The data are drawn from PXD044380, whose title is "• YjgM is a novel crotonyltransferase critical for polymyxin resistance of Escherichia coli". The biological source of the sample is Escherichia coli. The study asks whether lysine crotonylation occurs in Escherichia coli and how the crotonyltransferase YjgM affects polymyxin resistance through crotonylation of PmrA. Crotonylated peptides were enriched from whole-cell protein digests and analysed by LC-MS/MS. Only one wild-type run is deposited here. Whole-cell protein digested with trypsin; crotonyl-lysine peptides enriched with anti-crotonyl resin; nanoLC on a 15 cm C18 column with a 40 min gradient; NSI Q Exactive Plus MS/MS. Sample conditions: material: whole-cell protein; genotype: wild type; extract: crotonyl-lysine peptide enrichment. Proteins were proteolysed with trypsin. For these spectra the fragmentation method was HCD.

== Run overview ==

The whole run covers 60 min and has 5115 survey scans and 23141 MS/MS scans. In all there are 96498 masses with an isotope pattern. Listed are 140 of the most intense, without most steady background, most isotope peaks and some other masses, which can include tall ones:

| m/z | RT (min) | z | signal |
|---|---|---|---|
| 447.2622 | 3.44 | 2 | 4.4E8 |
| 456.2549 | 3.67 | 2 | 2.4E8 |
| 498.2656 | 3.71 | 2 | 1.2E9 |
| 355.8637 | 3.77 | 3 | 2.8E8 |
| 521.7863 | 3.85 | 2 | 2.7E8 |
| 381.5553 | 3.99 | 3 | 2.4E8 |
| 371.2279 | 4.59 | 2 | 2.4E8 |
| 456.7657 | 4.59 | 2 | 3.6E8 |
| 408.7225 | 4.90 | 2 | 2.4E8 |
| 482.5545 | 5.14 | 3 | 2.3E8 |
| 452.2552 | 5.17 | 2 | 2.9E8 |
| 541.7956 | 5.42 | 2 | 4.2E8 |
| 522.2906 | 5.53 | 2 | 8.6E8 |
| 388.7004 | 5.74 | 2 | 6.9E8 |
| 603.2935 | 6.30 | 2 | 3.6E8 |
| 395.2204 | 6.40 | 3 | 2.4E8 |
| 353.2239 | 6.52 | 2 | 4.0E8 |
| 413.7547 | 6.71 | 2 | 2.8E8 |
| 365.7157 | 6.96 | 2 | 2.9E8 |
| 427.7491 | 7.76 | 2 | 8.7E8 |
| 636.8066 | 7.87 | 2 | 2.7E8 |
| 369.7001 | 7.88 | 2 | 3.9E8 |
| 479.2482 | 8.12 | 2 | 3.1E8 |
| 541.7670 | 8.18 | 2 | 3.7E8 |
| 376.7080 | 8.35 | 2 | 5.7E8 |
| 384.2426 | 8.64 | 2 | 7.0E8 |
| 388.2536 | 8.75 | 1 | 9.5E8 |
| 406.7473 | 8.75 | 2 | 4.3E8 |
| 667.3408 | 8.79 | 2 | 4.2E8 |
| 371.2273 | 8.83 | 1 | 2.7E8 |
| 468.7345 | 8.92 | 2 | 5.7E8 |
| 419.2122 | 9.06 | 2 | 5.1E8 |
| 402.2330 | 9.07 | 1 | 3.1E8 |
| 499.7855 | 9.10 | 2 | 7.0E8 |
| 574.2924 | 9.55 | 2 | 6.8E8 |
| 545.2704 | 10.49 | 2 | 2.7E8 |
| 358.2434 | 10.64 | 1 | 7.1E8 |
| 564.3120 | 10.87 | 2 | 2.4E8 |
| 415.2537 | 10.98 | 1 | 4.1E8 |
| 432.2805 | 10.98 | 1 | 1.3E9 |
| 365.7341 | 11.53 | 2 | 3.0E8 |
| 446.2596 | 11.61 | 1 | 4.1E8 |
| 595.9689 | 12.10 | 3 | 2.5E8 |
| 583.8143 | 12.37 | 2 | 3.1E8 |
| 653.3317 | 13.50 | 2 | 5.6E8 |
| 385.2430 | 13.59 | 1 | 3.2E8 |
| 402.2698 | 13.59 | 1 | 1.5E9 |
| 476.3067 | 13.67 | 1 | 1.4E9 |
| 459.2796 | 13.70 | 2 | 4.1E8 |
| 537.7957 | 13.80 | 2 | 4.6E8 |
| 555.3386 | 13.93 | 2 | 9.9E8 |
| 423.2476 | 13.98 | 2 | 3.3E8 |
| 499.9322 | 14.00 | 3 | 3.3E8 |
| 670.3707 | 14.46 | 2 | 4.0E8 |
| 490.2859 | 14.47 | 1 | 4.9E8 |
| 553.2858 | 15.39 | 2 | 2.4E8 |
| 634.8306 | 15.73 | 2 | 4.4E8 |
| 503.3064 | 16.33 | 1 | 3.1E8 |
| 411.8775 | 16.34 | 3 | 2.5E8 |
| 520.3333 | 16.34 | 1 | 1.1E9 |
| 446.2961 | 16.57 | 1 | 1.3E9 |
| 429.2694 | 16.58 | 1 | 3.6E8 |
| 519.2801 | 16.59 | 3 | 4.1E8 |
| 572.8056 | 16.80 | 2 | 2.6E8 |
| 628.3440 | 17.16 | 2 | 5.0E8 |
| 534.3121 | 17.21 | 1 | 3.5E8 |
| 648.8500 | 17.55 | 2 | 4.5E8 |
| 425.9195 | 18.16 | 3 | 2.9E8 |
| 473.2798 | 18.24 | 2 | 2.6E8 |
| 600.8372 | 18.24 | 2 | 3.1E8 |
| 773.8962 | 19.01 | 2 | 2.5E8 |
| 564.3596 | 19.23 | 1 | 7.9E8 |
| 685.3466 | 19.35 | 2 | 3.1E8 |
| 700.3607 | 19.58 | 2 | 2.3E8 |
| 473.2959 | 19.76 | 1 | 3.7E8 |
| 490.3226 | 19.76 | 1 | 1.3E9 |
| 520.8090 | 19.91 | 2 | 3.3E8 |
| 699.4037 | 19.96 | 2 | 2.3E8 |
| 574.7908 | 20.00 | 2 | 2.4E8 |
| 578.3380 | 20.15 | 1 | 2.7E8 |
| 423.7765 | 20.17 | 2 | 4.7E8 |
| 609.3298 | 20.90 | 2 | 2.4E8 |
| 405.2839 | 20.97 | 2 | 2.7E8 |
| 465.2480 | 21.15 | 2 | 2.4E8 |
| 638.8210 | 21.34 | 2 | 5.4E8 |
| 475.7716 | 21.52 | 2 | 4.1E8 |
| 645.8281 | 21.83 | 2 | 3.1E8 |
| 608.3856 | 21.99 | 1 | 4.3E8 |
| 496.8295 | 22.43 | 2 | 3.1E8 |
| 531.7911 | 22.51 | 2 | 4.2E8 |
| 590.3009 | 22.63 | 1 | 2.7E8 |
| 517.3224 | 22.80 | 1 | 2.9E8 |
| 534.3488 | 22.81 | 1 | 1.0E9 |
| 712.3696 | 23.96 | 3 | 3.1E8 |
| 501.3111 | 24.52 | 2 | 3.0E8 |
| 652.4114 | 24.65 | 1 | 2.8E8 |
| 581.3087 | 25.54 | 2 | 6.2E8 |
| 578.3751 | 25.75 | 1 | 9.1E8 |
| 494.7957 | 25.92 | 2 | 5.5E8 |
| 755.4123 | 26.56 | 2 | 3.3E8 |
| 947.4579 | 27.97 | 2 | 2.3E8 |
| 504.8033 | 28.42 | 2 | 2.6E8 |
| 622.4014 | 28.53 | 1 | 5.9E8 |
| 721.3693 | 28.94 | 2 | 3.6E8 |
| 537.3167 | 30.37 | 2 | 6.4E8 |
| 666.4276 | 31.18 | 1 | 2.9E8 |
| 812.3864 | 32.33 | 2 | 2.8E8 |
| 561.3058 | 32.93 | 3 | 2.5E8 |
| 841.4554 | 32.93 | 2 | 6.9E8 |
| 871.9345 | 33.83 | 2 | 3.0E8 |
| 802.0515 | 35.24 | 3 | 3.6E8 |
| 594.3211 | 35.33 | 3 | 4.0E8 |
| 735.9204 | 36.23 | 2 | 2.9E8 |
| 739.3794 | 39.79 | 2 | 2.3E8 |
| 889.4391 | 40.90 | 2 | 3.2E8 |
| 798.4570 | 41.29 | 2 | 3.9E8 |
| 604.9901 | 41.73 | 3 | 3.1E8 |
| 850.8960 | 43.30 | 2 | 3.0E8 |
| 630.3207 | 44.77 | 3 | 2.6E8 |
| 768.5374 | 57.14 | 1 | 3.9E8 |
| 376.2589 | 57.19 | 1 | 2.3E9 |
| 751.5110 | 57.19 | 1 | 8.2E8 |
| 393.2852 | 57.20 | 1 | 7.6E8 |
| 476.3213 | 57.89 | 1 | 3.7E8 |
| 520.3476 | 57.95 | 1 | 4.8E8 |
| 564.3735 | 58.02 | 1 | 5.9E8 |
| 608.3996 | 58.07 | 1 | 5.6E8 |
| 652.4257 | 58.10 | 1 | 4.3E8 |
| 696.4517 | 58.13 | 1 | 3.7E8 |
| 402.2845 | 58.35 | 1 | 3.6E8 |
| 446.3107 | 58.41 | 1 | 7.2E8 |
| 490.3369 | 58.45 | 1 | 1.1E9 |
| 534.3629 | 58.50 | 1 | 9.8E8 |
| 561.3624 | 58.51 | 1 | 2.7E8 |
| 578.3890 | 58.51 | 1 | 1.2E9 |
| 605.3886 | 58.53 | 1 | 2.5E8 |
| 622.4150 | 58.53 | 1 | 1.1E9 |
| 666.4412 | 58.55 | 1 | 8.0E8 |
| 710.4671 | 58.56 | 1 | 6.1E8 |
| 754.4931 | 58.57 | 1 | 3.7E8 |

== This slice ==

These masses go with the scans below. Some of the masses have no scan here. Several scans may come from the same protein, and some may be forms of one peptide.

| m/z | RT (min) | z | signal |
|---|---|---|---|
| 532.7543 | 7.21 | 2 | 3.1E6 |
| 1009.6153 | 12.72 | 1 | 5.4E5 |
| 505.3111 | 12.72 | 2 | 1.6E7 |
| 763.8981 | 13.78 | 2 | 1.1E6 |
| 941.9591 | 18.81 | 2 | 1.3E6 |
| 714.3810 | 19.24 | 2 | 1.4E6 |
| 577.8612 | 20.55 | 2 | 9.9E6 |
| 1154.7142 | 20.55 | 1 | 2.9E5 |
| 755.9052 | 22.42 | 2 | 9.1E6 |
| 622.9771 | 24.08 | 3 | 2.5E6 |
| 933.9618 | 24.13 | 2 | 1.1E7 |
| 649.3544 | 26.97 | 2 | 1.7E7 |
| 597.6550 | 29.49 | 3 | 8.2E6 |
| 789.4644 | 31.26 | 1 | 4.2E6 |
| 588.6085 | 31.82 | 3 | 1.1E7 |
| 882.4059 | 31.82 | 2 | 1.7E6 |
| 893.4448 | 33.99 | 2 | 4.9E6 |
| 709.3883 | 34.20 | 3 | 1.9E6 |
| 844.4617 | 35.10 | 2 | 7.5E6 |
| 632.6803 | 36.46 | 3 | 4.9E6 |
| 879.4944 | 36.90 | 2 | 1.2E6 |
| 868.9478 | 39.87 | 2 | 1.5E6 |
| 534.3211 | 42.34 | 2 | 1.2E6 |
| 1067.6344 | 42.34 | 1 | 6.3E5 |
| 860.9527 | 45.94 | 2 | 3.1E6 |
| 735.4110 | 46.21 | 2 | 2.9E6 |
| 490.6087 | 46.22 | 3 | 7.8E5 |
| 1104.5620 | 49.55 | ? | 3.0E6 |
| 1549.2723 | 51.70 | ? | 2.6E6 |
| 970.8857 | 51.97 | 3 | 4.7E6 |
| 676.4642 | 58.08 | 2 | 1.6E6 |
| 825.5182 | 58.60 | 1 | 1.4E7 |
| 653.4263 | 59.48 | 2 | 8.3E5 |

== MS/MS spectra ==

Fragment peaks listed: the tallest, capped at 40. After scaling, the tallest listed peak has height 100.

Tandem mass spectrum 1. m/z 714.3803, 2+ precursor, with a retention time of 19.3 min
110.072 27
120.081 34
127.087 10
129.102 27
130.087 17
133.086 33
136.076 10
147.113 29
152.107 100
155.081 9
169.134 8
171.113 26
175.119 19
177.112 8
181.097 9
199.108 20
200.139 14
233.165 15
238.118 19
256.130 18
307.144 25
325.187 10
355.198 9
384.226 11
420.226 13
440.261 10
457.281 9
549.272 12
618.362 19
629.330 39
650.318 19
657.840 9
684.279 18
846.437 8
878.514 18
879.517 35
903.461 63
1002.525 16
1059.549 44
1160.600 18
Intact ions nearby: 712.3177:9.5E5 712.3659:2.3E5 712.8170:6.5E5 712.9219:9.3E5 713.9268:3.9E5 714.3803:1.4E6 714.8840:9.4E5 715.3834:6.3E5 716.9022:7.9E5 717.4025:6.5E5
Peptide candidates:
1. LGPTGVGK[+68.0262]TELC[+57.0215]K (0.90)
From: Chaperone protein ClpB (clpB, P63285)
Assignments: 129.102: y(1)-H2O | 130.087: y(1)-NH3 | 147.113: y(1) | 171.113: b(2) | 238.118: internal GPT-H2O | 256.130: internal GPT | 307.144: y(2) | 355.198: internal GK[+68.0262]T | 420.226: y(3) | 549.272: y(4) | 629.330: y(11)^2+ | 650.318: y(5) | 657.840: y(12)^2+ | 846.437: y(6) | 903.461: y(7) | 1002.525: y(8) | 1059.549: y(9) | 1160.600: y(10)

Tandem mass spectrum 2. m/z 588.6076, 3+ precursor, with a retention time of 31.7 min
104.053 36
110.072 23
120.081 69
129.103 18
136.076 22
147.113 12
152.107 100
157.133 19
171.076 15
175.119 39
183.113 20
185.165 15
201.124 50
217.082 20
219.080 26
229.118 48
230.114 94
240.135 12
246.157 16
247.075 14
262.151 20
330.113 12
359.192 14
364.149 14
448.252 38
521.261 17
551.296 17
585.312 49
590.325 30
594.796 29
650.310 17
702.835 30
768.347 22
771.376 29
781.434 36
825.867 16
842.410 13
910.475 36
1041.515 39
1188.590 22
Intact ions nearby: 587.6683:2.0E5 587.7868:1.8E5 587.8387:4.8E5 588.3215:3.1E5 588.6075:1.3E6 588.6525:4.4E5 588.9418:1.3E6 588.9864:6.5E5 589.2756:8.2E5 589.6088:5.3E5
Peptide candidates:
1. IDMSEFMEK[+68.0262]HSVSR (0.99)
From: Chaperone protein ClpB (clpB, P63285)
Assignments: 104.053: imm. M | 110.072: imm. H | 120.081: imm. F | 175.119: y(1) | 201.124: a(2) | 217.082: internal SE | 219.080: internal MS | 229.118: b(2) | 247.075: internal DM | 262.151: y(2) | 364.149: internal SEF | 448.252: y(4) | 521.261: y(8)^2+ | 585.312: y(5) | 594.796: y(9)^2+ | 650.310: y(10)-H2O^2+ | 702.835: y(11)^2+ | 768.347: y(12)^2+ | 781.434: y(6) | 825.867: y(13)^2+ | 910.475: y(7) | 1041.515: y(8) | 1188.590: y(9)

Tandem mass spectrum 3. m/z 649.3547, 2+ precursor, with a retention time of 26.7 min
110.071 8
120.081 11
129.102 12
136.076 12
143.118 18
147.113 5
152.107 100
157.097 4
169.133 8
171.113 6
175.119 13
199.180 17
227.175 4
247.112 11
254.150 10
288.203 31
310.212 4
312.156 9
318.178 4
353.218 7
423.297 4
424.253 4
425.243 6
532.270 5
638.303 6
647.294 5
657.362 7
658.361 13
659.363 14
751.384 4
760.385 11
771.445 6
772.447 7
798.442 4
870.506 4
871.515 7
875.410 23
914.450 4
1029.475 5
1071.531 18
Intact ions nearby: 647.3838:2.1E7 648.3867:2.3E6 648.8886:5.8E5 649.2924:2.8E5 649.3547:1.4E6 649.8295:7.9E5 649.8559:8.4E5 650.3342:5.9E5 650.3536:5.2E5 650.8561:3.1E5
Peptide candidates:
1. ILK[+68.0262]DLDEDIR (0.99)
From: Hypoxanthine phosphoribosyltransferase (hpt, P0A9M2)
Assignments: 175.119: y(1) | 199.180: a(2) | 227.175: b(2) | 288.203: y(2) | 423.297: b(3) | 532.270: y(4) | 647.294: y(5) | 760.385: y(6) | 875.410: y(7) | 1071.531: y(8)
Probably co-isolated: GVIDYLHYYR, 2+, precursor 649.83. Ions: 157.097: b(2) | 638.303: y(4) | 751.384: y(5) | 914.450: y(6) | 1029.475: y(7)

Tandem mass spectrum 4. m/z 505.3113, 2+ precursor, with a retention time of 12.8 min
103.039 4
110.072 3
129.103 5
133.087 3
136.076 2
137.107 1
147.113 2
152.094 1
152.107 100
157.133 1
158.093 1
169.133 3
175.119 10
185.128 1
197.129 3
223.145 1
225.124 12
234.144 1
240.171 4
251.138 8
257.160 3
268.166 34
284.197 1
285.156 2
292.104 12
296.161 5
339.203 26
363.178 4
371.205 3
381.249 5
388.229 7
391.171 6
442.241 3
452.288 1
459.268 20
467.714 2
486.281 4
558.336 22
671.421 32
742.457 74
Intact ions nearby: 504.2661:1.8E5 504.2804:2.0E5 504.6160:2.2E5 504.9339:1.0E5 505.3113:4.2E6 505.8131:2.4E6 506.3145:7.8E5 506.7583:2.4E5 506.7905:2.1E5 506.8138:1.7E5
Peptide candidates:
1. K[+68.0262]AAVAAAIAR (0.90)
From: Ion-translocating oxidoreductase complex subunit C (rsxC, P58324)
Assignments: 157.133: internal AI-CO | 158.093: y(1)-NH3 | 169.133: a(1) | 175.119: y(1) | 185.128: internal AI | 240.171: a(2) | 251.138: b(2)-NH3 | 268.166: b(2) | 339.203: b(3) | 671.421: y(7) | 742.457: y(8)

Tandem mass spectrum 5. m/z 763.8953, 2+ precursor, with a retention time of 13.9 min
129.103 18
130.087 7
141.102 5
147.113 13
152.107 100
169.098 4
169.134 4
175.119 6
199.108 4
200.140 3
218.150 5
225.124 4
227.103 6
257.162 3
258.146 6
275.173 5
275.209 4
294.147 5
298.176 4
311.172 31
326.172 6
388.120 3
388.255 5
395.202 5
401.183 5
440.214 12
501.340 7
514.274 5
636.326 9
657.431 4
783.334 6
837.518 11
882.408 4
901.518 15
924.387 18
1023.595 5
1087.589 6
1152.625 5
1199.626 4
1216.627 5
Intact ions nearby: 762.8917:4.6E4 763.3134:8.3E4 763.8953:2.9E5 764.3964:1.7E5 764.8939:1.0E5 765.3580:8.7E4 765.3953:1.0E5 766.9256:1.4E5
Peptide candidates:
1. NK[+68.0262]EGEPM[+15.9949]GVIIQK (0.99)
From: Arginine--tRNA ligase (argS, Q8XCH2)
Assignments: 129.103: y(1)-H2O | 130.087: y(1)-NH3 | 147.113: y(1) | 257.162: y(2)-H2O | 258.146: y(2)-NH3 | 275.173: y(2) | 294.147: b(2)-NH3 | 311.172: b(2) | 388.255: y(3) | 401.183: internal PM[+15.9949]GV | 440.214: b(3) | 501.340: y(4) | 514.274: internal PM[+15.9949]GVI | 657.431: y(6) | 837.518: y(8)-CH4SO | 901.518: y(8) | 1087.589: y(10) | 1152.625: y(11)-CH4SO | 1216.627: y(11)

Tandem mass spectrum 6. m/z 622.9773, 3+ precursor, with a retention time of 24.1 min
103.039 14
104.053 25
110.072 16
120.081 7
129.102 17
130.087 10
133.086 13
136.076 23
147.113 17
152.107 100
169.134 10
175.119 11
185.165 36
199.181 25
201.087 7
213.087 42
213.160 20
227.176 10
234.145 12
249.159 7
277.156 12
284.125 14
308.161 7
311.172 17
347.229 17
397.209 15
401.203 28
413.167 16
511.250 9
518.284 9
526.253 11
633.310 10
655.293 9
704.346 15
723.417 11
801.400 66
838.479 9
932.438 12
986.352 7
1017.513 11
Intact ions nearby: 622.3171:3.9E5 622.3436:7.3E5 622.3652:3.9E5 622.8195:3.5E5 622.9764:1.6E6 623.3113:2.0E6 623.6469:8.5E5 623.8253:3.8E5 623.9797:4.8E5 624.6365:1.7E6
Peptide candidates:
1. LVAEK[+68.0262]NPDMPADELEK (0.99)
From: Arginine--tRNA ligase (argS, Q8XCH2)
Assignments: 104.053: imm. M | 129.102: y(1)-H2O | 130.087: y(1)-NH3 | 147.113: y(1) | 185.165: a(2) | 213.160: b(2) | 284.125: internal PAD | 397.209: internal AEK[+68.0262] | 401.203: y(7)^2+ | 413.167: internal PADE | 511.250: internal AEK[+68.0262]N | 518.284: y(4) | 526.253: internal PADEL | 633.310: y(5) | 655.293: internal PADELE | 704.346: y(6) | 801.400: y(7) | 932.438: y(8)

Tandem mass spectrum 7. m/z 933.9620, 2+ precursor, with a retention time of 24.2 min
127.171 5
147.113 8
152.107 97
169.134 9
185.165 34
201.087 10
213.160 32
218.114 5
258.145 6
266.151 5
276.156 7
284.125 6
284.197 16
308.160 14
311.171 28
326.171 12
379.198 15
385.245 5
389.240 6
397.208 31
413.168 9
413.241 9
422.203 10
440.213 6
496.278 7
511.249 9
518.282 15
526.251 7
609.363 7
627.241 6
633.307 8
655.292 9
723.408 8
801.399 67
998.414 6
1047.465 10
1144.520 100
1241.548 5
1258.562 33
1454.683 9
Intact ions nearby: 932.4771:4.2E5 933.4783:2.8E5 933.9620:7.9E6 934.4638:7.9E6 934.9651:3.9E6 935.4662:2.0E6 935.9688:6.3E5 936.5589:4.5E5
The same neutral mass as scan 6, in a different charge state and at about the same time. Recurring here: that scan's b(2), y(1), y(4), y(5) and y(7).
Peptide candidates:
1. LVAEK[+68.0262]NPDMPADELEK (0.99)
From: Arginine--tRNA ligase (argS, Q8XCH2)
Assignments: 147.113: y(1) | 185.165: a(2) | 201.087: internal AE | 213.160: b(2) | 258.145: y(2)-H2O | 276.156: y(2) | 284.125: internal PAD | 284.197: b(3) | 308.160: internal EK[+68.0262]-H2O | 311.171: internal K[+68.0262]N | 326.171: internal EK[+68.0262] | 379.198: internal AEK[+68.0262]-H2O | 385.245: a(4) | 389.240: y(3) | 397.208: internal AEK[+68.0262] | 413.168: internal PADE | 413.241: b(4) | 422.203: internal EK[+68.0262]N-H2O | 440.213: internal EK[+68.0262]N | 496.278: internal VAEK[+68.0262] | 511.249: internal AEK[+68.0262]N | 518.282: y(4) | 526.251: internal PADEL | 609.363: b(5) | 627.241: internal PDMPAD | 633.307: y(5) | 655.292: internal PADELE | 723.408: b(6) | 801.399: y(7) | 1047.465: y(9) | 1144.520: y(10) | 1258.562: y(11) | 1454.683: y(12)

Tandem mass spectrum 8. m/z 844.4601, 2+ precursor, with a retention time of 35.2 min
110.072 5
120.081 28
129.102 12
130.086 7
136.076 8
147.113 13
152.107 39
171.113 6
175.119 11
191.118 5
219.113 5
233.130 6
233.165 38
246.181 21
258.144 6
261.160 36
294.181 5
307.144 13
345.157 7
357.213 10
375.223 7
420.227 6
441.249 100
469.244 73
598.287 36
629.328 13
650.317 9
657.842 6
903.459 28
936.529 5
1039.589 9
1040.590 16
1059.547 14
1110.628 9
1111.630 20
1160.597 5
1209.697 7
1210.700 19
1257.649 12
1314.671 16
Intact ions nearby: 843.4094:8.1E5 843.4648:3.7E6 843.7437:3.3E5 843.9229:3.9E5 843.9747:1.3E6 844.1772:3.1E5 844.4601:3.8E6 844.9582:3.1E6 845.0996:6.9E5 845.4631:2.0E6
Compared with scan 1, this peptide measures about 260.16 Da heavier. The peaks in common include that scan's y(2), y(3), y(5), y(7), y(9), y(10), y(11)^2+ and y(12)^2+.
Peptide candidates:
1. LFLGPTGVGK[+68.0262]TELC[+57.0215]K (0.90)
From: Chaperone protein ClpB (clpB, P63285)
Assignments: 120.081: imm. F | 129.102: y(1)-H2O | 130.086: y(1)-NH3 | 147.113: y(1) | 233.165: a(2) | 258.144: internal TGV | 261.160: b(2) | 307.144: y(2) | 420.227: y(3) | 629.328: y(11)^2+ | 650.317: y(5) | 657.842: y(12)^2+ | 903.459: y(7) | 1059.547: y(9) | 1160.597: y(10) | 1257.649: y(11) | 1314.671: y(12)

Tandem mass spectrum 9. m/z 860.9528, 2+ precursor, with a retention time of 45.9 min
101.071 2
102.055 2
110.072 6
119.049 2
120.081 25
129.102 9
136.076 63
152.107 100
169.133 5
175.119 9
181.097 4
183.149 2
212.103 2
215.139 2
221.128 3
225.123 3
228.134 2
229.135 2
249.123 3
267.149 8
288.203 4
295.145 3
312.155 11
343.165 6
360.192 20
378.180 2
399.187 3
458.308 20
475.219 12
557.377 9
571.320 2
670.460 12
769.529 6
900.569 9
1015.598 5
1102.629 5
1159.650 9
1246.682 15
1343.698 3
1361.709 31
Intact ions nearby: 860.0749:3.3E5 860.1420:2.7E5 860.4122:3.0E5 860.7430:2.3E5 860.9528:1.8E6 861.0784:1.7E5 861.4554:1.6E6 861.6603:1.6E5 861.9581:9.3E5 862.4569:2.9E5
Peptide candidates:
1. YK[+68.0262]DSGSDMVLVGLLR (0.99)
From: Hypoxanthine phosphoribosyltransferase (hpt, P0A9M2)
Assignments: 136.076: imm. Y | 175.119: y(1) | 288.203: y(2) | 312.155: internal K[+68.0262]D | 343.165: b(2)-NH3 | 360.192: b(2) | 399.187: internal K[+68.0262]DS | 458.308: y(4) | 475.219: b(3) | 557.377: y(5) | 571.320: y(11)-H2O^2+ | 670.460: y(6) | 769.529: y(7) | 900.569: y(8) | 1015.598: y(9) | 1102.629: y(10) | 1159.650: y(11) | 1246.682: y(12) | 1343.698: y(13)-H2O | 1361.709: y(13)

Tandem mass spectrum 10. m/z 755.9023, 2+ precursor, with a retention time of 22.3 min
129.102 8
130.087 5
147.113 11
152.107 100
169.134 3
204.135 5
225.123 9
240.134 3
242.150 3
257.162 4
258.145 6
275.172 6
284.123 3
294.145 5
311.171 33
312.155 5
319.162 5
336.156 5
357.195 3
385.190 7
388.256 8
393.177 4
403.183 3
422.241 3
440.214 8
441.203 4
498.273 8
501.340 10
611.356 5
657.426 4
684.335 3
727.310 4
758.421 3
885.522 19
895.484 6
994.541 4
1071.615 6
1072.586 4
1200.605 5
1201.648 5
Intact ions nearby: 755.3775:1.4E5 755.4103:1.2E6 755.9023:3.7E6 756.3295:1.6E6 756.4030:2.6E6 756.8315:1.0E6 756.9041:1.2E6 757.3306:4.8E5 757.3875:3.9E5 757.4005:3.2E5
Relative to scan 5, this peptide measures about 15.99 Da lighter. Shared peaks include scan 5's b(2), b(3), y(1), y(2), y(3), y(4) and y(6). Moved by the same mass: that scan's y(8) to 885.522.
Peptide candidates:
1. NK[+68.0262]EGEPMGVIIQK (0.99)
From: Arginine--tRNA ligase (argS, Q8XCH2)
Assignments: 129.102: y(1)-H2O | 130.087: y(1)-NH3 | 147.113: y(1) | 257.162: y(2)-H2O | 258.145: y(2)-NH3 | 275.172: y(2) | 284.123: internal GEP | 294.145: b(2)-NH3 | 311.171: b(2) | 385.190: internal PMGV | 388.256: y(3) | 440.214: b(3) | 498.273: internal PMGVI | 501.340: y(4) | 611.356: internal PMGVII | 657.426: y(6) | 885.522: y(8)

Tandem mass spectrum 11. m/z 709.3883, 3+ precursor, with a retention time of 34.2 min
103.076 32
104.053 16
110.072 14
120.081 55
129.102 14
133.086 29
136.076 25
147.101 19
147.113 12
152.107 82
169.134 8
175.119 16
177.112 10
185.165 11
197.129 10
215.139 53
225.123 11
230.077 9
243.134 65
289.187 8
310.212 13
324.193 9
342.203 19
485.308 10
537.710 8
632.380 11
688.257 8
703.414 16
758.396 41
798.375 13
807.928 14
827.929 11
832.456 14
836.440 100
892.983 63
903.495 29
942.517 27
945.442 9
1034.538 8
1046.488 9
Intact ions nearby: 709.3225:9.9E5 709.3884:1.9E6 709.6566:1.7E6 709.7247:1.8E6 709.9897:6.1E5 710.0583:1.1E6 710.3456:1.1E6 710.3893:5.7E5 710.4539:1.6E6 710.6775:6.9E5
Peptide candidates:
1. ELVLGVVSHNFRPEFINR (0.90)
From: Chaperone protein ClpB (clpB, P63285)
Assignments: 110.072: imm. H | 120.081: imm. F | 175.119: y(1) | 215.139: a(2) | 225.123: b(2)-H2O | 243.134: b(2) | 324.193: b(3)-H2O | 342.203: b(3) | 758.396: y(12)^2+ | 807.928: y(13)^2+ | 827.929: y(14)-NH3^2+ | 836.440: y(14)^2+ | 892.983: y(15)^2+ | 942.517: y(16)^2+

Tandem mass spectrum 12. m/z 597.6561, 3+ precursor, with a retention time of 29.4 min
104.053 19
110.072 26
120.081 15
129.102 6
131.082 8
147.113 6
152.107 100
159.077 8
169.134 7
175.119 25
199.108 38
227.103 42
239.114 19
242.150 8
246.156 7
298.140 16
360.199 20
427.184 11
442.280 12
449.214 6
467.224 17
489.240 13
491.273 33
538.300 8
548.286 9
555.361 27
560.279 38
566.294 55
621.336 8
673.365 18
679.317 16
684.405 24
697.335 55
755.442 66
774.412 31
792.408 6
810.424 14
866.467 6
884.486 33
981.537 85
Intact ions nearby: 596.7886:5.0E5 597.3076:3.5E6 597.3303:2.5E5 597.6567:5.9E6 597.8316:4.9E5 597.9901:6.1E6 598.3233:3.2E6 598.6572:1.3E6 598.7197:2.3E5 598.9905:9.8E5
Peptide candidates:
1. HTVEVMIPEAEIK[+68.0262]AR (0.99)
From: Hypoxanthine phosphoribosyltransferase (hpt, P0A9M2)
Assignments: 104.053: imm. M | 110.072: imm. H | 175.119: y(1) | 199.108: internal PE-CO | 227.103: internal PE | 239.114: b(2) | 246.156: y(2) | 298.140: internal PEA | 427.184: internal PEAE | 442.280: y(3) | 449.214: b(4)-H2O | 467.224: b(4) | 491.273: y(8)^2+ | 538.300: a(5) | 548.286: b(5)-H2O | 555.361: y(4) | 566.294: b(5) | 684.405: y(5) | 697.335: b(6) | 755.442: y(6) | 792.408: b(7)-H2O | 810.424: b(7) | 866.467: y(7)-H2O | 884.486: y(7) | 981.537: y(8)

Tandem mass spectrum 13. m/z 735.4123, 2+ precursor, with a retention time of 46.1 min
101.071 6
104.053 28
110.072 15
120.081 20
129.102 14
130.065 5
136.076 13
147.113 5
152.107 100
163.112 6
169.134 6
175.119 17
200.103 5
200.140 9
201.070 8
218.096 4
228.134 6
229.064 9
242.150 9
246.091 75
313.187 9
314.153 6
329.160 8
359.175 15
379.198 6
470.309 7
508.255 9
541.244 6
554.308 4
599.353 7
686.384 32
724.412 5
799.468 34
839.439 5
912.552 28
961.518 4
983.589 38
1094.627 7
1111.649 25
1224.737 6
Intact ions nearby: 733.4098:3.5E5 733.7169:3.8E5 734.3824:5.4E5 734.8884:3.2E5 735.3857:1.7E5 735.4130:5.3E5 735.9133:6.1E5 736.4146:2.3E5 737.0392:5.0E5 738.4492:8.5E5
Peptide candidates:
1. MNIQALLSEK[+68.0262]VR (0.99)
From: Arginine--tRNA ligase (argS, Q8XCH2)
Assignments: 101.071: imm. Q | 104.053: imm. M | 175.119: y(1) | 200.103: internal QA | 200.140: internal NI-CO | 218.096: a(2) | 228.134: internal NI | 229.064: b(2)-NH3 | 242.150: internal IQ | 246.091: b(2) | 313.187: internal IQA | 359.175: b(3) | 470.309: y(3) | 541.244: b(5)-NH3 | 599.353: y(4) | 686.384: y(5) | 799.468: y(6) | 912.552: y(7) | 983.589: y(8) | 1094.627: y(9)-NH3 | 1111.649: y(9) | 1224.737: y(10)

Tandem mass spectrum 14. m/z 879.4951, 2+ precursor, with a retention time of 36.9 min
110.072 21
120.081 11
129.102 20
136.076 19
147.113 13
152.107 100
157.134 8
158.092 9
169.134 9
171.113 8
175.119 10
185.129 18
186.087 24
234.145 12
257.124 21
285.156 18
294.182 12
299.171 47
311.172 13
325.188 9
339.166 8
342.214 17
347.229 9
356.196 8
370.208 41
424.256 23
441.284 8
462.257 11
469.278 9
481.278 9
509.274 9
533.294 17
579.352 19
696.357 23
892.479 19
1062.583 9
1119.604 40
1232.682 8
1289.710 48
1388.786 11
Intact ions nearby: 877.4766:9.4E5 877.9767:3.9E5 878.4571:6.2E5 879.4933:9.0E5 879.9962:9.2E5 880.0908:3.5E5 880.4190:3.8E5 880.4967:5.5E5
Peptide candidates:
1. LANAVGIGAVK[+68.0262]YADLSK (0.99)
From: Arginine--tRNA ligase (argS, Q8XCH2)
Assignments: 129.102: y(1)-H2O | 136.076: imm. Y | 147.113: y(1) | 157.134: a(2) | 158.092: internal AN-CO | 171.113: internal AV | 185.129: b(2) | 186.087: internal AN | 234.145: y(2) | 257.124: internal ANA | 285.156: internal NAV | 299.171: b(3) | 342.214: a(4) | 347.229: y(3) | 356.196: internal ANAV | 370.208: b(4) | 424.256: internal GAVK[+68.0262] | 441.284: a(5) | 462.257: y(4) | 469.278: b(5) | 509.274: b(6)-NH3 | 533.294: y(5) | 696.357: y(6) | 892.479: y(7) | 1062.583: y(9) | 1119.604: y(10) | 1232.682: y(11) | 1289.710: y(12) | 1388.786: y(13)

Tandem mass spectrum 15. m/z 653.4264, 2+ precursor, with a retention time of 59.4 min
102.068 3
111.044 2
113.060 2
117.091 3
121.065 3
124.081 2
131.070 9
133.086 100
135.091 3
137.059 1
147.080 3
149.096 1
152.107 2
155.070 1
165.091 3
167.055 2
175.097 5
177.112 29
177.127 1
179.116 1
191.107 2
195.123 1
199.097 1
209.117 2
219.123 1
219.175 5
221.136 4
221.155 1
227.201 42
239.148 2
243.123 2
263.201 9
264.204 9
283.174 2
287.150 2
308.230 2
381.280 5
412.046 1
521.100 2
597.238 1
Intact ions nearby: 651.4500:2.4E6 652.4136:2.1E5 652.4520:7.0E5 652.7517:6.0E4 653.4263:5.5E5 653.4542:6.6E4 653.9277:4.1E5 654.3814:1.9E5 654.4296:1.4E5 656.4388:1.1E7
Peptide candidates: unknown

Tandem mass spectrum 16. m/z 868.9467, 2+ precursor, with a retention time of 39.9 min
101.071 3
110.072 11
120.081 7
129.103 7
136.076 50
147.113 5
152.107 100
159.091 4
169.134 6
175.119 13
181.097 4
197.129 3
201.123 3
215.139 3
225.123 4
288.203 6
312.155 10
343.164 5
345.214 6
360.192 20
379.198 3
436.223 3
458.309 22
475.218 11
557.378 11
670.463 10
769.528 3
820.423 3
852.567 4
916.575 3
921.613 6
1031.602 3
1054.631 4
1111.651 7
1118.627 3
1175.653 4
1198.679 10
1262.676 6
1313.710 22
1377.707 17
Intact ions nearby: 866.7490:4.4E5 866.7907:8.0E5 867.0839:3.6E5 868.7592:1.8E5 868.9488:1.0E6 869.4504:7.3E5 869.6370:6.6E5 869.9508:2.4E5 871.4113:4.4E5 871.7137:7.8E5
Relative to scan 9, the neutral mass is about 15.99 Da heavier. Shared peaks include that scan's b(2), b(3), y(1), y(2), y(4), y(5), y(6) and y(7). Shifted by that mass: scan 9's y(8) to 916.575, y(9) to 1031.602, y(10) to 1118.627, y(11) to 1175.653, y(12) to 1262.676.
Peptide candidates:
1. YK[+68.0262]DSGSDM[+15.9949]VLVGLLR (0.99)
From: Hypoxanthine phosphoribosyltransferase (hpt, P0A9M2)
Assignments: 136.076: imm. Y | 175.119: y(1) | 288.203: y(2) | 312.155: internal K[+68.0262]D | 343.164: b(2)-NH3 | 360.192: b(2) | 458.309: y(4) | 475.218: b(3) | 557.378: y(5) | 670.463: y(6) | 769.528: y(7) | 852.567: y(8)-CH4SO | 916.575: y(8) | 1031.602: y(9) | 1054.631: y(10)-CH4SO | 1111.651: y(11)-CH4SO | 1118.627: y(10) | 1175.653: y(11) | 1198.679: y(12)-CH4SO | 1262.676: y(12) | 1313.710: y(13)-CH4SO | 1377.707: y(13)

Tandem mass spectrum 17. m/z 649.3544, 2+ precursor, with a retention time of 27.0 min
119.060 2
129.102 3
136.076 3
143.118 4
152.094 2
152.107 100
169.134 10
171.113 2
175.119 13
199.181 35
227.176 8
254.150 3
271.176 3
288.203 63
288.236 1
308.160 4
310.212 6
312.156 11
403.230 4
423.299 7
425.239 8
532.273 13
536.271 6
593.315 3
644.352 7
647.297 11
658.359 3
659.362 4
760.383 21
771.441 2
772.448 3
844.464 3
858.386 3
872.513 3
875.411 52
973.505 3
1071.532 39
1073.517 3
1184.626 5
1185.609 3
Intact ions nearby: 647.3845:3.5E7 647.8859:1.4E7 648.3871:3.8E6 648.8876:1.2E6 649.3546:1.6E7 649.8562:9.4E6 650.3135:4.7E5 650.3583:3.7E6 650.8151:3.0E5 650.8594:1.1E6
Same precursor as scan 3 and at about the same time. Shared peaks include that scan's b(3), y(1), y(2), y(4), y(5), y(6), y(7) and y(8).
Peptide candidates:
1. ILK[+68.0262]DLDEDIR (0.99)
From: Hypoxanthine phosphoribosyltransferase (hpt, P0A9M2)
Assignments: 175.119: y(1) | 199.181: a(2) | 227.176: b(2) | 271.176: y(2)-NH3 | 288.203: y(2) | 310.212: internal LK[+68.0262] | 312.156: internal K[+68.0262]D | 403.230: y(3) | 423.299: b(3) | 425.239: internal LK[+68.0262]D | 532.273: y(4) | 536.271: y(8)^2+ | 647.297: y(5) | 760.383: y(6) | 858.386: y(7)-NH3 | 875.411: y(7) | 1071.532: y(8) | 1184.626: y(9)

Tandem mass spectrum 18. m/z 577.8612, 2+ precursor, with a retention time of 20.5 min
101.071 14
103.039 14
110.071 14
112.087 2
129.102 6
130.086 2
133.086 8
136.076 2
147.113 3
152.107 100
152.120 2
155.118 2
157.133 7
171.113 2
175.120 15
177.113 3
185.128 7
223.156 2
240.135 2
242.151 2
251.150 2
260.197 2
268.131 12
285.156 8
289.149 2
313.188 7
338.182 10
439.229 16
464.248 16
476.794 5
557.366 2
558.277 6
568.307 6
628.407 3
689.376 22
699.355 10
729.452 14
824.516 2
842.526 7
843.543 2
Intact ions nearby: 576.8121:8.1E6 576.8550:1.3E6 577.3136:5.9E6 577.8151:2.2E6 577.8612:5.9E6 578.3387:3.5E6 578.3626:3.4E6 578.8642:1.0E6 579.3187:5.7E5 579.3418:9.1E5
Peptide candidates:
1. LAQLTAK[+68.0262]TLK (0.99)
From: Arginine--tRNA ligase (argS, Q8XCH2)
Assignments: 101.071: imm. Q | 129.102: y(1)-H2O | 130.086: y(1)-NH3 | 147.113: y(1) | 157.133: a(2) | 185.128: b(2) | 260.197: y(2) | 313.188: b(3) | 476.794: y(8)-H2O^2+ | 557.366: y(4) | 628.407: y(5) | 729.452: y(6) | 824.516: y(7)-H2O

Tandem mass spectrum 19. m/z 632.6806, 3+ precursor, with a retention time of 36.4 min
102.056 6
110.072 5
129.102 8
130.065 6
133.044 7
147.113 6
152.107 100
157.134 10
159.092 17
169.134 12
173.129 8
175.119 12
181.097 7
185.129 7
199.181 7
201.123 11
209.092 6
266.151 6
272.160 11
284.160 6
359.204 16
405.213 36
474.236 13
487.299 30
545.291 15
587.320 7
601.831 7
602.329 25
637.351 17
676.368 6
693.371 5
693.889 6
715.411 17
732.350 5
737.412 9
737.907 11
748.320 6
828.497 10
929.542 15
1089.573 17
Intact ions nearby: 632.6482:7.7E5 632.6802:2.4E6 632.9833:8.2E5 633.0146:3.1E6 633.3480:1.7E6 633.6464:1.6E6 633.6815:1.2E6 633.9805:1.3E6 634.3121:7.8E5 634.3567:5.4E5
Peptide candidates:
1. EPK[+68.0262]SLAIC[+57.0215]TLLDKPSR (0.99)
From: Hypoxanthine phosphoribosyltransferase (hpt, P0A9M2)
Assignments: 102.056: a(1) | 133.044: imm. C(cam) | 157.134: internal LA-CO | 173.129: internal SL-CO | 175.119: y(1) | 185.129: internal LA | 201.123: internal SL | 209.092: b(2)-H2O | 266.151: internal K[+68.0262]S-H2O | 272.160: internal SLA | 284.160: internal K[+68.0262]S | 359.204: y(3) | 405.213: b(3)-H2O | 487.299: y(4) | 545.291: y(9)^2+ | 601.831: y(10)^2+ | 602.329: y(5) | 637.351: y(11)^2+ | 676.368: b(6)-H2O | 693.889: y(12)^2+ | 715.411: y(6) | 737.412: y(13)^2+ | 737.907: y(13)^2+ 13C | 828.497: y(7) | 929.542: y(8) | 1089.573: y(9)

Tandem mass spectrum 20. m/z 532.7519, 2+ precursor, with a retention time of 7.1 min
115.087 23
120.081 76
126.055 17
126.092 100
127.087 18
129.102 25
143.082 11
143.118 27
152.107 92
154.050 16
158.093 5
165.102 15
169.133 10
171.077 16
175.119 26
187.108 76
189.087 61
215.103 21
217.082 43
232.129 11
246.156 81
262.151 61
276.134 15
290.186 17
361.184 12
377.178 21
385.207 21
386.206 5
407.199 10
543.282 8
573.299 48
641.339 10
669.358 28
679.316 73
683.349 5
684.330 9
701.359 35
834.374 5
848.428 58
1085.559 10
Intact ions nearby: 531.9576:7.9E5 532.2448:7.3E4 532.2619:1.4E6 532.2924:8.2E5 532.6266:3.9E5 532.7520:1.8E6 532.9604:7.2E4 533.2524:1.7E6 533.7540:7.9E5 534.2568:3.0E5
Peptide candidates:
1. SEFQK[+68.0262]DSR (0.99)
From: Ribosomal RNA large subunit methyltransferase J (rlmJ, P37634)
Assignments: 120.081: imm. F | 158.093: y(1)-NH3 | 175.119: y(1) | 189.087: a(2) | 217.082: b(2) | 262.151: y(2) | 377.178: y(3) | 573.299: y(4) | 683.349: y(5)-H2O | 684.330: y(5)-NH3 | 701.359: y(5) | 848.428: y(6)

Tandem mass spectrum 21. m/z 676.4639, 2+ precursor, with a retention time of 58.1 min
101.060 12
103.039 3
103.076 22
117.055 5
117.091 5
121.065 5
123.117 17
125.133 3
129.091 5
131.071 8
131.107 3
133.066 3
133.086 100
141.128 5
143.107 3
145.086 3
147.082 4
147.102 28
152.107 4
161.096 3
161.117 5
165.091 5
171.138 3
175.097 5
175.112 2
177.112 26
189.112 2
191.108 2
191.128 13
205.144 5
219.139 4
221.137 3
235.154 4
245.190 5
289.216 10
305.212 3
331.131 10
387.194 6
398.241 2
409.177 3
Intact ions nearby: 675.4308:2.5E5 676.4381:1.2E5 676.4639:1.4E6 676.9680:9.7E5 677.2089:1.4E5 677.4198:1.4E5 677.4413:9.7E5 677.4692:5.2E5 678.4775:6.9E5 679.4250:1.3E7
Peptide candidates: no confident match

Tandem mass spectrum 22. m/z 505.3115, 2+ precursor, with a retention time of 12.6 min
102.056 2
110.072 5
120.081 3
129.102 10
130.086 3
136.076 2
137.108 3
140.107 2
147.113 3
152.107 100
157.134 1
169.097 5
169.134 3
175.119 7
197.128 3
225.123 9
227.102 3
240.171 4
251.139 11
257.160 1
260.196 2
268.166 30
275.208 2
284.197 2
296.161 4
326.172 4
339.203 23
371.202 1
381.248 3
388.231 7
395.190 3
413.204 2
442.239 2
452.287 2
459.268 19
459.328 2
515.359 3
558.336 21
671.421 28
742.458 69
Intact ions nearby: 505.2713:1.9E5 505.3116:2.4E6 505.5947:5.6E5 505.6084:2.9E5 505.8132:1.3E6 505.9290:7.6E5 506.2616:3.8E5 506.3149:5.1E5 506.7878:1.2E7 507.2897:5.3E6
The same precursor as scan 4 and at about the same time. Recurring here: that scan's b(2), b(3), y(1), y(7) and y(8).
Peptide candidates:
1. K[+68.0262]AAVAAAIAR (0.90)
From: Ion-translocating oxidoreductase complex subunit C (rsxC, P58324)
Assignments: 169.134: a(1) | 175.119: y(1) | 240.171: a(2) | 251.139: b(2)-NH3 | 268.166: b(2) | 339.203: b(3) | 671.421: y(7) | 742.458: y(8)

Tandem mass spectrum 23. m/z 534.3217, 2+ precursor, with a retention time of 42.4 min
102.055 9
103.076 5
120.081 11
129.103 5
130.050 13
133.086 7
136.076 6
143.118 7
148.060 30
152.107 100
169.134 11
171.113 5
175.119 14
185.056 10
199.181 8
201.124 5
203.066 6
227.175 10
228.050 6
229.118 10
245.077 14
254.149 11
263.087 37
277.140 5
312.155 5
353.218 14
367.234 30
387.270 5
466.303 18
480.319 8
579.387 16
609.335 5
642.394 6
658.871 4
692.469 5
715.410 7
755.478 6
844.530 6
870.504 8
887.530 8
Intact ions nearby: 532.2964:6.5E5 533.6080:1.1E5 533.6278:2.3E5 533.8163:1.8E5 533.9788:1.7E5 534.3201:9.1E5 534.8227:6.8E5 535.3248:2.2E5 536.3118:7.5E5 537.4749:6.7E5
Peptide candidates:
1. IGK[+68.0262]VILLDE (0.90)
From: Hypoxanthine phosphoribosyltransferase (hpt, P0A9M2)
Assignments: 102.055: imm. E | 130.050: y(1)-H2O | 143.118: a(2) | 148.060: y(1) | 171.113: b(2) | 245.077: y(2)-H2O | 263.087: y(2) | 353.218: internal GK[+68.0262]V | 367.234: b(3) | 466.303: b(4) | 579.387: b(5) | 692.469: b(6)

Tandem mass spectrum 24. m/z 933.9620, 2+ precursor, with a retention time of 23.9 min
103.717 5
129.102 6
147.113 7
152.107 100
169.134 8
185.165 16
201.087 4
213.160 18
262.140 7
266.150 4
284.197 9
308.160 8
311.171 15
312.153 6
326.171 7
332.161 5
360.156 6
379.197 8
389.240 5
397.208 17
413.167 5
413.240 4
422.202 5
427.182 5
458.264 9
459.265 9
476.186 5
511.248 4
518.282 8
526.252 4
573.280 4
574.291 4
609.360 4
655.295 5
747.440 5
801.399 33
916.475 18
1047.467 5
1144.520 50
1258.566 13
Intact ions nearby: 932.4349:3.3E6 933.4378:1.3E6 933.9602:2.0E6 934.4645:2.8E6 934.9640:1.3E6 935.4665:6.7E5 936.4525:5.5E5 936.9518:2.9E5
The same precursor as scan 7 and at about the same time. Shared peaks include that scan's b(5), y(1), y(3), y(4), y(7), y(9), y(10) and y(11).
Peptide candidates:
1. LVAEK[+68.0262]NPDMPADELEK (0.99)
From: Arginine--tRNA ligase (argS, Q8XCH2)
Assignments: 129.102: y(1)-H2O | 147.113: y(1) | 185.165: a(2) | 213.160: b(2) | 284.197: b(3) | 379.197: internal AEK[+68.0262]-H2O | 389.240: y(3) | 397.208: internal AEK[+68.0262] | 413.167: internal PADE | 413.240: b(4) | 511.248: internal AEK[+68.0262]N | 518.282: y(4) | 526.252: internal PADEL | 609.360: b(5) | 655.295: internal PADELE | 801.399: y(7) | 1047.467: y(9) | 1144.520: y(10) | 1258.566: y(11)

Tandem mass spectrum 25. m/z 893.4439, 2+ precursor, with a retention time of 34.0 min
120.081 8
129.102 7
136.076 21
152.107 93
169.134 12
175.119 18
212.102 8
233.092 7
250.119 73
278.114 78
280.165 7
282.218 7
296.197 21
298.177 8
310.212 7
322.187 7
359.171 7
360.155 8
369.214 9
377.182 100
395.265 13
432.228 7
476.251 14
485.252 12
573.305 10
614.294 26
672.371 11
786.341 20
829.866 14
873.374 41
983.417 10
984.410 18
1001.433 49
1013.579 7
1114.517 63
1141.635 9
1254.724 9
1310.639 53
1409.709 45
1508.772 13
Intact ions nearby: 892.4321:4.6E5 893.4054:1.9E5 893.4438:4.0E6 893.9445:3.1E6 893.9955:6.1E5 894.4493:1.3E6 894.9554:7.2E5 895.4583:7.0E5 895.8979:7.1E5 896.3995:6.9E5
Peptide candidates:
1. NYVVK[+68.0262]LQSGDEYFR (0.99)
From: Arginine--tRNA ligase (argS, Q8XCH2)
Assignments: 120.081: imm. F | 136.076: imm. Y | 175.119: y(1) | 250.119: a(2) | 278.114: b(2) | 282.218: internal K[+68.0262]L-CO | 296.197: internal VK[+68.0262] | 310.212: internal K[+68.0262]L | 322.187: y(2) | 359.171: b(3)-H2O | 360.155: b(3)-NH3 | 377.182: b(3) | 395.265: internal VVK[+68.0262] | 476.251: b(4) | 485.252: y(3) | 614.294: y(4) | 672.371: b(5) | 786.341: y(6) | 873.374: y(7) | 983.417: y(8)-H2O | 984.410: y(8)-NH3 | 1001.433: y(8) | 1114.517: y(9) | 1310.639: y(10) | 1409.709: y(11) | 1508.772: y(12)

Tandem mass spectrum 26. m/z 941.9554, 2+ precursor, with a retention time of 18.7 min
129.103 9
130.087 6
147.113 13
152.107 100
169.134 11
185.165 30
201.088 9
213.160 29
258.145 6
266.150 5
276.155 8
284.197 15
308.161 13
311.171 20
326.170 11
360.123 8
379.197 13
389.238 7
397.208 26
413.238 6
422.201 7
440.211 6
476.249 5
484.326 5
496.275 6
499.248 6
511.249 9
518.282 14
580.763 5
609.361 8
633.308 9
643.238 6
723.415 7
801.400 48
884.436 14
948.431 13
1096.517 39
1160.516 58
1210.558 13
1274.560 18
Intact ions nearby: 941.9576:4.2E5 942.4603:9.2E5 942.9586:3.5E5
Relative to scan 6, the neutral mass is about 15.99 Da heavier. Recurring here: scan 6's b(2), y(1), y(4), y(5) and y(7). Shifted by that mass: scan 6's y(8) to 948.431.
Peptide candidates:
1. LVAEK[+68.0262]NPDM[+15.9949]PADELEK (0.99)
From: Arginine--tRNA ligase (argS, Q8XCH2)
Assignments: 129.103: y(1)-H2O | 130.087: y(1)-NH3 | 147.113: y(1) | 185.165: a(2) | 201.088: internal AE | 213.160: b(2) | 258.145: y(2)-H2O | 276.155: y(2) | 284.197: b(3) | 308.161: internal EK[+68.0262]-H2O | 311.171: internal K[+68.0262]N | 326.170: internal EK[+68.0262] | 360.123: internal PDM[+15.9949] | 379.197: internal AEK[+68.0262]-H2O | 389.238: y(3) | 397.208: internal AEK[+68.0262] | 413.238: b(4) | 422.201: internal EK[+68.0262]N-H2O | 440.211: internal EK[+68.0262]N | 496.275: internal VAEK[+68.0262] | 511.249: internal AEK[+68.0262]N | 518.282: y(4) | 580.763: y(10)^2+ | 609.361: b(5) | 633.308: y(5) | 643.238: internal PDM[+15.9949]PAD | 801.400: y(7) | 884.436: y(8)-CH4SO | 948.431: y(8) | 1096.517: y(10)-CH4SO | 1160.516: y(10) | 1210.558: y(11)-CH4SO | 1274.560: y(11)

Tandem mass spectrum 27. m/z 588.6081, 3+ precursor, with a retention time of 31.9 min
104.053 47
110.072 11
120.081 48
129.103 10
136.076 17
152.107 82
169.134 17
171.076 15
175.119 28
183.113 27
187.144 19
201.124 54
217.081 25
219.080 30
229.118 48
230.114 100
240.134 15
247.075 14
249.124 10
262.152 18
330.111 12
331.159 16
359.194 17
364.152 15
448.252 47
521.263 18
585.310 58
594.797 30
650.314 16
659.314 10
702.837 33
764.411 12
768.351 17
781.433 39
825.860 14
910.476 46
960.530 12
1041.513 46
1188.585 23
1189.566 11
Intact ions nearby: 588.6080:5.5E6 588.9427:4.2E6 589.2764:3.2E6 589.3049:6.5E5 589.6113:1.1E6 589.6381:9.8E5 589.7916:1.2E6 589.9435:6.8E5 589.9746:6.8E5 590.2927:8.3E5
Same precursor as scan 2 and at about the same time. Shared peaks include that scan's y(7), y(8), y(8)^2+, y(9), y(9)^2+, y(11)^2+, y(12)^2+ and y(13)^2+.
Peptide candidates:
1. IDMSEFMEK[+68.0262]HSVSR (0.99)
From: Chaperone protein ClpB (clpB, P63285)
Assignments: 104.053: imm. M | 110.072: imm. H | 120.081: imm. F | 175.119: y(1) | 201.124: a(2) | 217.081: internal SE | 219.080: internal MS | 229.118: b(2) | 247.075: internal DM | 262.152: y(2) | 364.152: internal SEF | 448.252: y(4) | 521.263: y(8)^2+ | 585.310: y(5) | 594.797: y(9)^2+ | 650.314: y(10)-H2O^2+ | 659.314: y(10)^2+ | 702.837: y(11)^2+ | 764.411: y(6)-NH3 | 768.351: y(12)^2+ | 781.433: y(6) | 825.860: y(13)^2+ | 910.476: y(7) | 1041.513: y(8) | 1188.585: y(9)

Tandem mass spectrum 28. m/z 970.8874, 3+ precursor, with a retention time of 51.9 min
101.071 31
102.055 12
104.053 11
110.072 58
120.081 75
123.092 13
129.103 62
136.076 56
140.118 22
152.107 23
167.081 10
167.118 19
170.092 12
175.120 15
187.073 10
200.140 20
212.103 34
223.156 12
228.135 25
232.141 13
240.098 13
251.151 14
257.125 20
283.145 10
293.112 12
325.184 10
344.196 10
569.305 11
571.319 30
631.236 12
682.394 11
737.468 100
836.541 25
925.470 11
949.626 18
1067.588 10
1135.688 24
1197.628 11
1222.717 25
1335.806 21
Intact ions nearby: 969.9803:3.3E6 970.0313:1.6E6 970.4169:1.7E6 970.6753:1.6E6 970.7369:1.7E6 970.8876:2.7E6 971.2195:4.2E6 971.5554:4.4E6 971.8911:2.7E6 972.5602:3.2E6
Peptide candidates:
1. AIQQQIENPLAQQILSGELVPGK[+68.0262]VIR (0.90)
From: Chaperone protein ClpB (clpB, P63285)
Assignments: 101.071: imm. Q | 102.055: imm. E | 167.118: b(2)-H2O | 175.120: y(1) | 569.305: b(5) | 682.394: b(6) | 737.468: y(6) | 836.541: y(7) | 925.470: b(8) | 949.626: y(8) | 1135.688: y(10) | 1222.717: y(11) | 1335.806: y(12)

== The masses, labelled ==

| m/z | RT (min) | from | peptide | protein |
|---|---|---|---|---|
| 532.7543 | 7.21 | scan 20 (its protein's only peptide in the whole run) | SEFQK[+68.0262]DSR | rlmJ (rests on one peptide) |
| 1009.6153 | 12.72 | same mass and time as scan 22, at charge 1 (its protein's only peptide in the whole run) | K[+68.0262]AAVAAAIAR | rsxC (rests on one peptide) |
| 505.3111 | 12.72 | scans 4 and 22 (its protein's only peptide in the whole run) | K[+68.0262]AAVAAAIAR | rsxC (rests on one peptide) |
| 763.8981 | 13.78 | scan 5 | NK[+68.0262]EGEPM[+15.9949]GVIIQK | argS |
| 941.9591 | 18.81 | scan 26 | LVAEK[+68.0262]NPDM[+15.9949]PADELEK | argS |
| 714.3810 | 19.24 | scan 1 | LGPTGVGK[+68.0262]TELC[+57.0215]K | clpB |
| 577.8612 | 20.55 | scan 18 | LAQLTAK[+68.0262]TLK | argS |
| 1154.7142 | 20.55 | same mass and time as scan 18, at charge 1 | LAQLTAK[+68.0262]TLK | argS |
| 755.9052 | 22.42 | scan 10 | NK[+68.0262]EGEPMGVIIQK | argS |
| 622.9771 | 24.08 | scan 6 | LVAEK[+68.0262]NPDMPADELEK | argS |
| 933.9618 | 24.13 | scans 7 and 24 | LVAEK[+68.0262]NPDMPADELEK | argS |
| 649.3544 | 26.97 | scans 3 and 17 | ILK[+68.0262]DLDEDIR | hpt |
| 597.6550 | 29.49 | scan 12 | HTVEVMIPEAEIK[+68.0262]AR | hpt |
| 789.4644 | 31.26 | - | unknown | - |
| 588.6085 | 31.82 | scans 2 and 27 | IDMSEFMEK[+68.0262]HSVSR | clpB |
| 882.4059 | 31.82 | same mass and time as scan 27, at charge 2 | IDMSEFMEK[+68.0262]HSVSR | clpB |
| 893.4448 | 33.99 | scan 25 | NYVVK[+68.0262]LQSGDEYFR | argS |
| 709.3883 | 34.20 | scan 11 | ELVLGVVSHNFRPEFINR | clpB |
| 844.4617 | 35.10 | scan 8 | LFLGPTGVGK[+68.0262]TELC[+57.0215]K | clpB |
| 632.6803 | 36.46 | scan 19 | EPK[+68.0262]SLAIC[+57.0215]TLLDKPSR | hpt |
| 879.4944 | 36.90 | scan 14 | LANAVGIGAVK[+68.0262]YADLSK | argS |
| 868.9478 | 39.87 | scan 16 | YK[+68.0262]DSGSDM[+15.9949]VLVGLLR | hpt |
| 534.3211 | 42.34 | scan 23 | IGK[+68.0262]VILLDE | hpt |
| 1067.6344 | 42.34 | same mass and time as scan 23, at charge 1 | IGK[+68.0262]VILLDE | hpt |
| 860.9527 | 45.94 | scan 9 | YK[+68.0262]DSGSDMVLVGLLR | hpt |
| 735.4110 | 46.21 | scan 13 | MNIQALLSEK[+68.0262]VR | argS |
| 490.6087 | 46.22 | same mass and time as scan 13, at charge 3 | MNIQALLSEK[+68.0262]VR | argS |
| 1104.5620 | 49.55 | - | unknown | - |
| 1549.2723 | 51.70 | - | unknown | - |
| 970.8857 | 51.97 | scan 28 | AIQQQIENPLAQQILSGELVPGK[+68.0262]VIR | clpB |
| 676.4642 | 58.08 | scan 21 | unknown | - |
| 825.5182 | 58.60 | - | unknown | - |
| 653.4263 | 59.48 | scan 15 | unknown | - |

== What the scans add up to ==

- Scans 1, 2, 8, 11, 27 and 28: 5 peptides of Chaperone protein ClpB (clpB, P63285). These scans cover residues 602-616, 632-645, 739-756 and 820-845 of its 857 residues.
- Scans 3, 9, 12, 16, 17, 19 and 23: 5 peptides of Hypoxanthine phosphoribosyltransferase (hpt, P0A9M2). These scans cover residues 3-17, 29-43, 82-91, 119-134 and 170-178 of its 178 residues.
- Scans 5, 6, 7, 10, 13, 14, 18, 24, 25 and 26: 6 peptides of Arginine--tRNA ligase (argS, Q8XCH2). These scans cover residues 1-12, 212-225, 294-306, 404-436 and 554-563 of its 577 residues.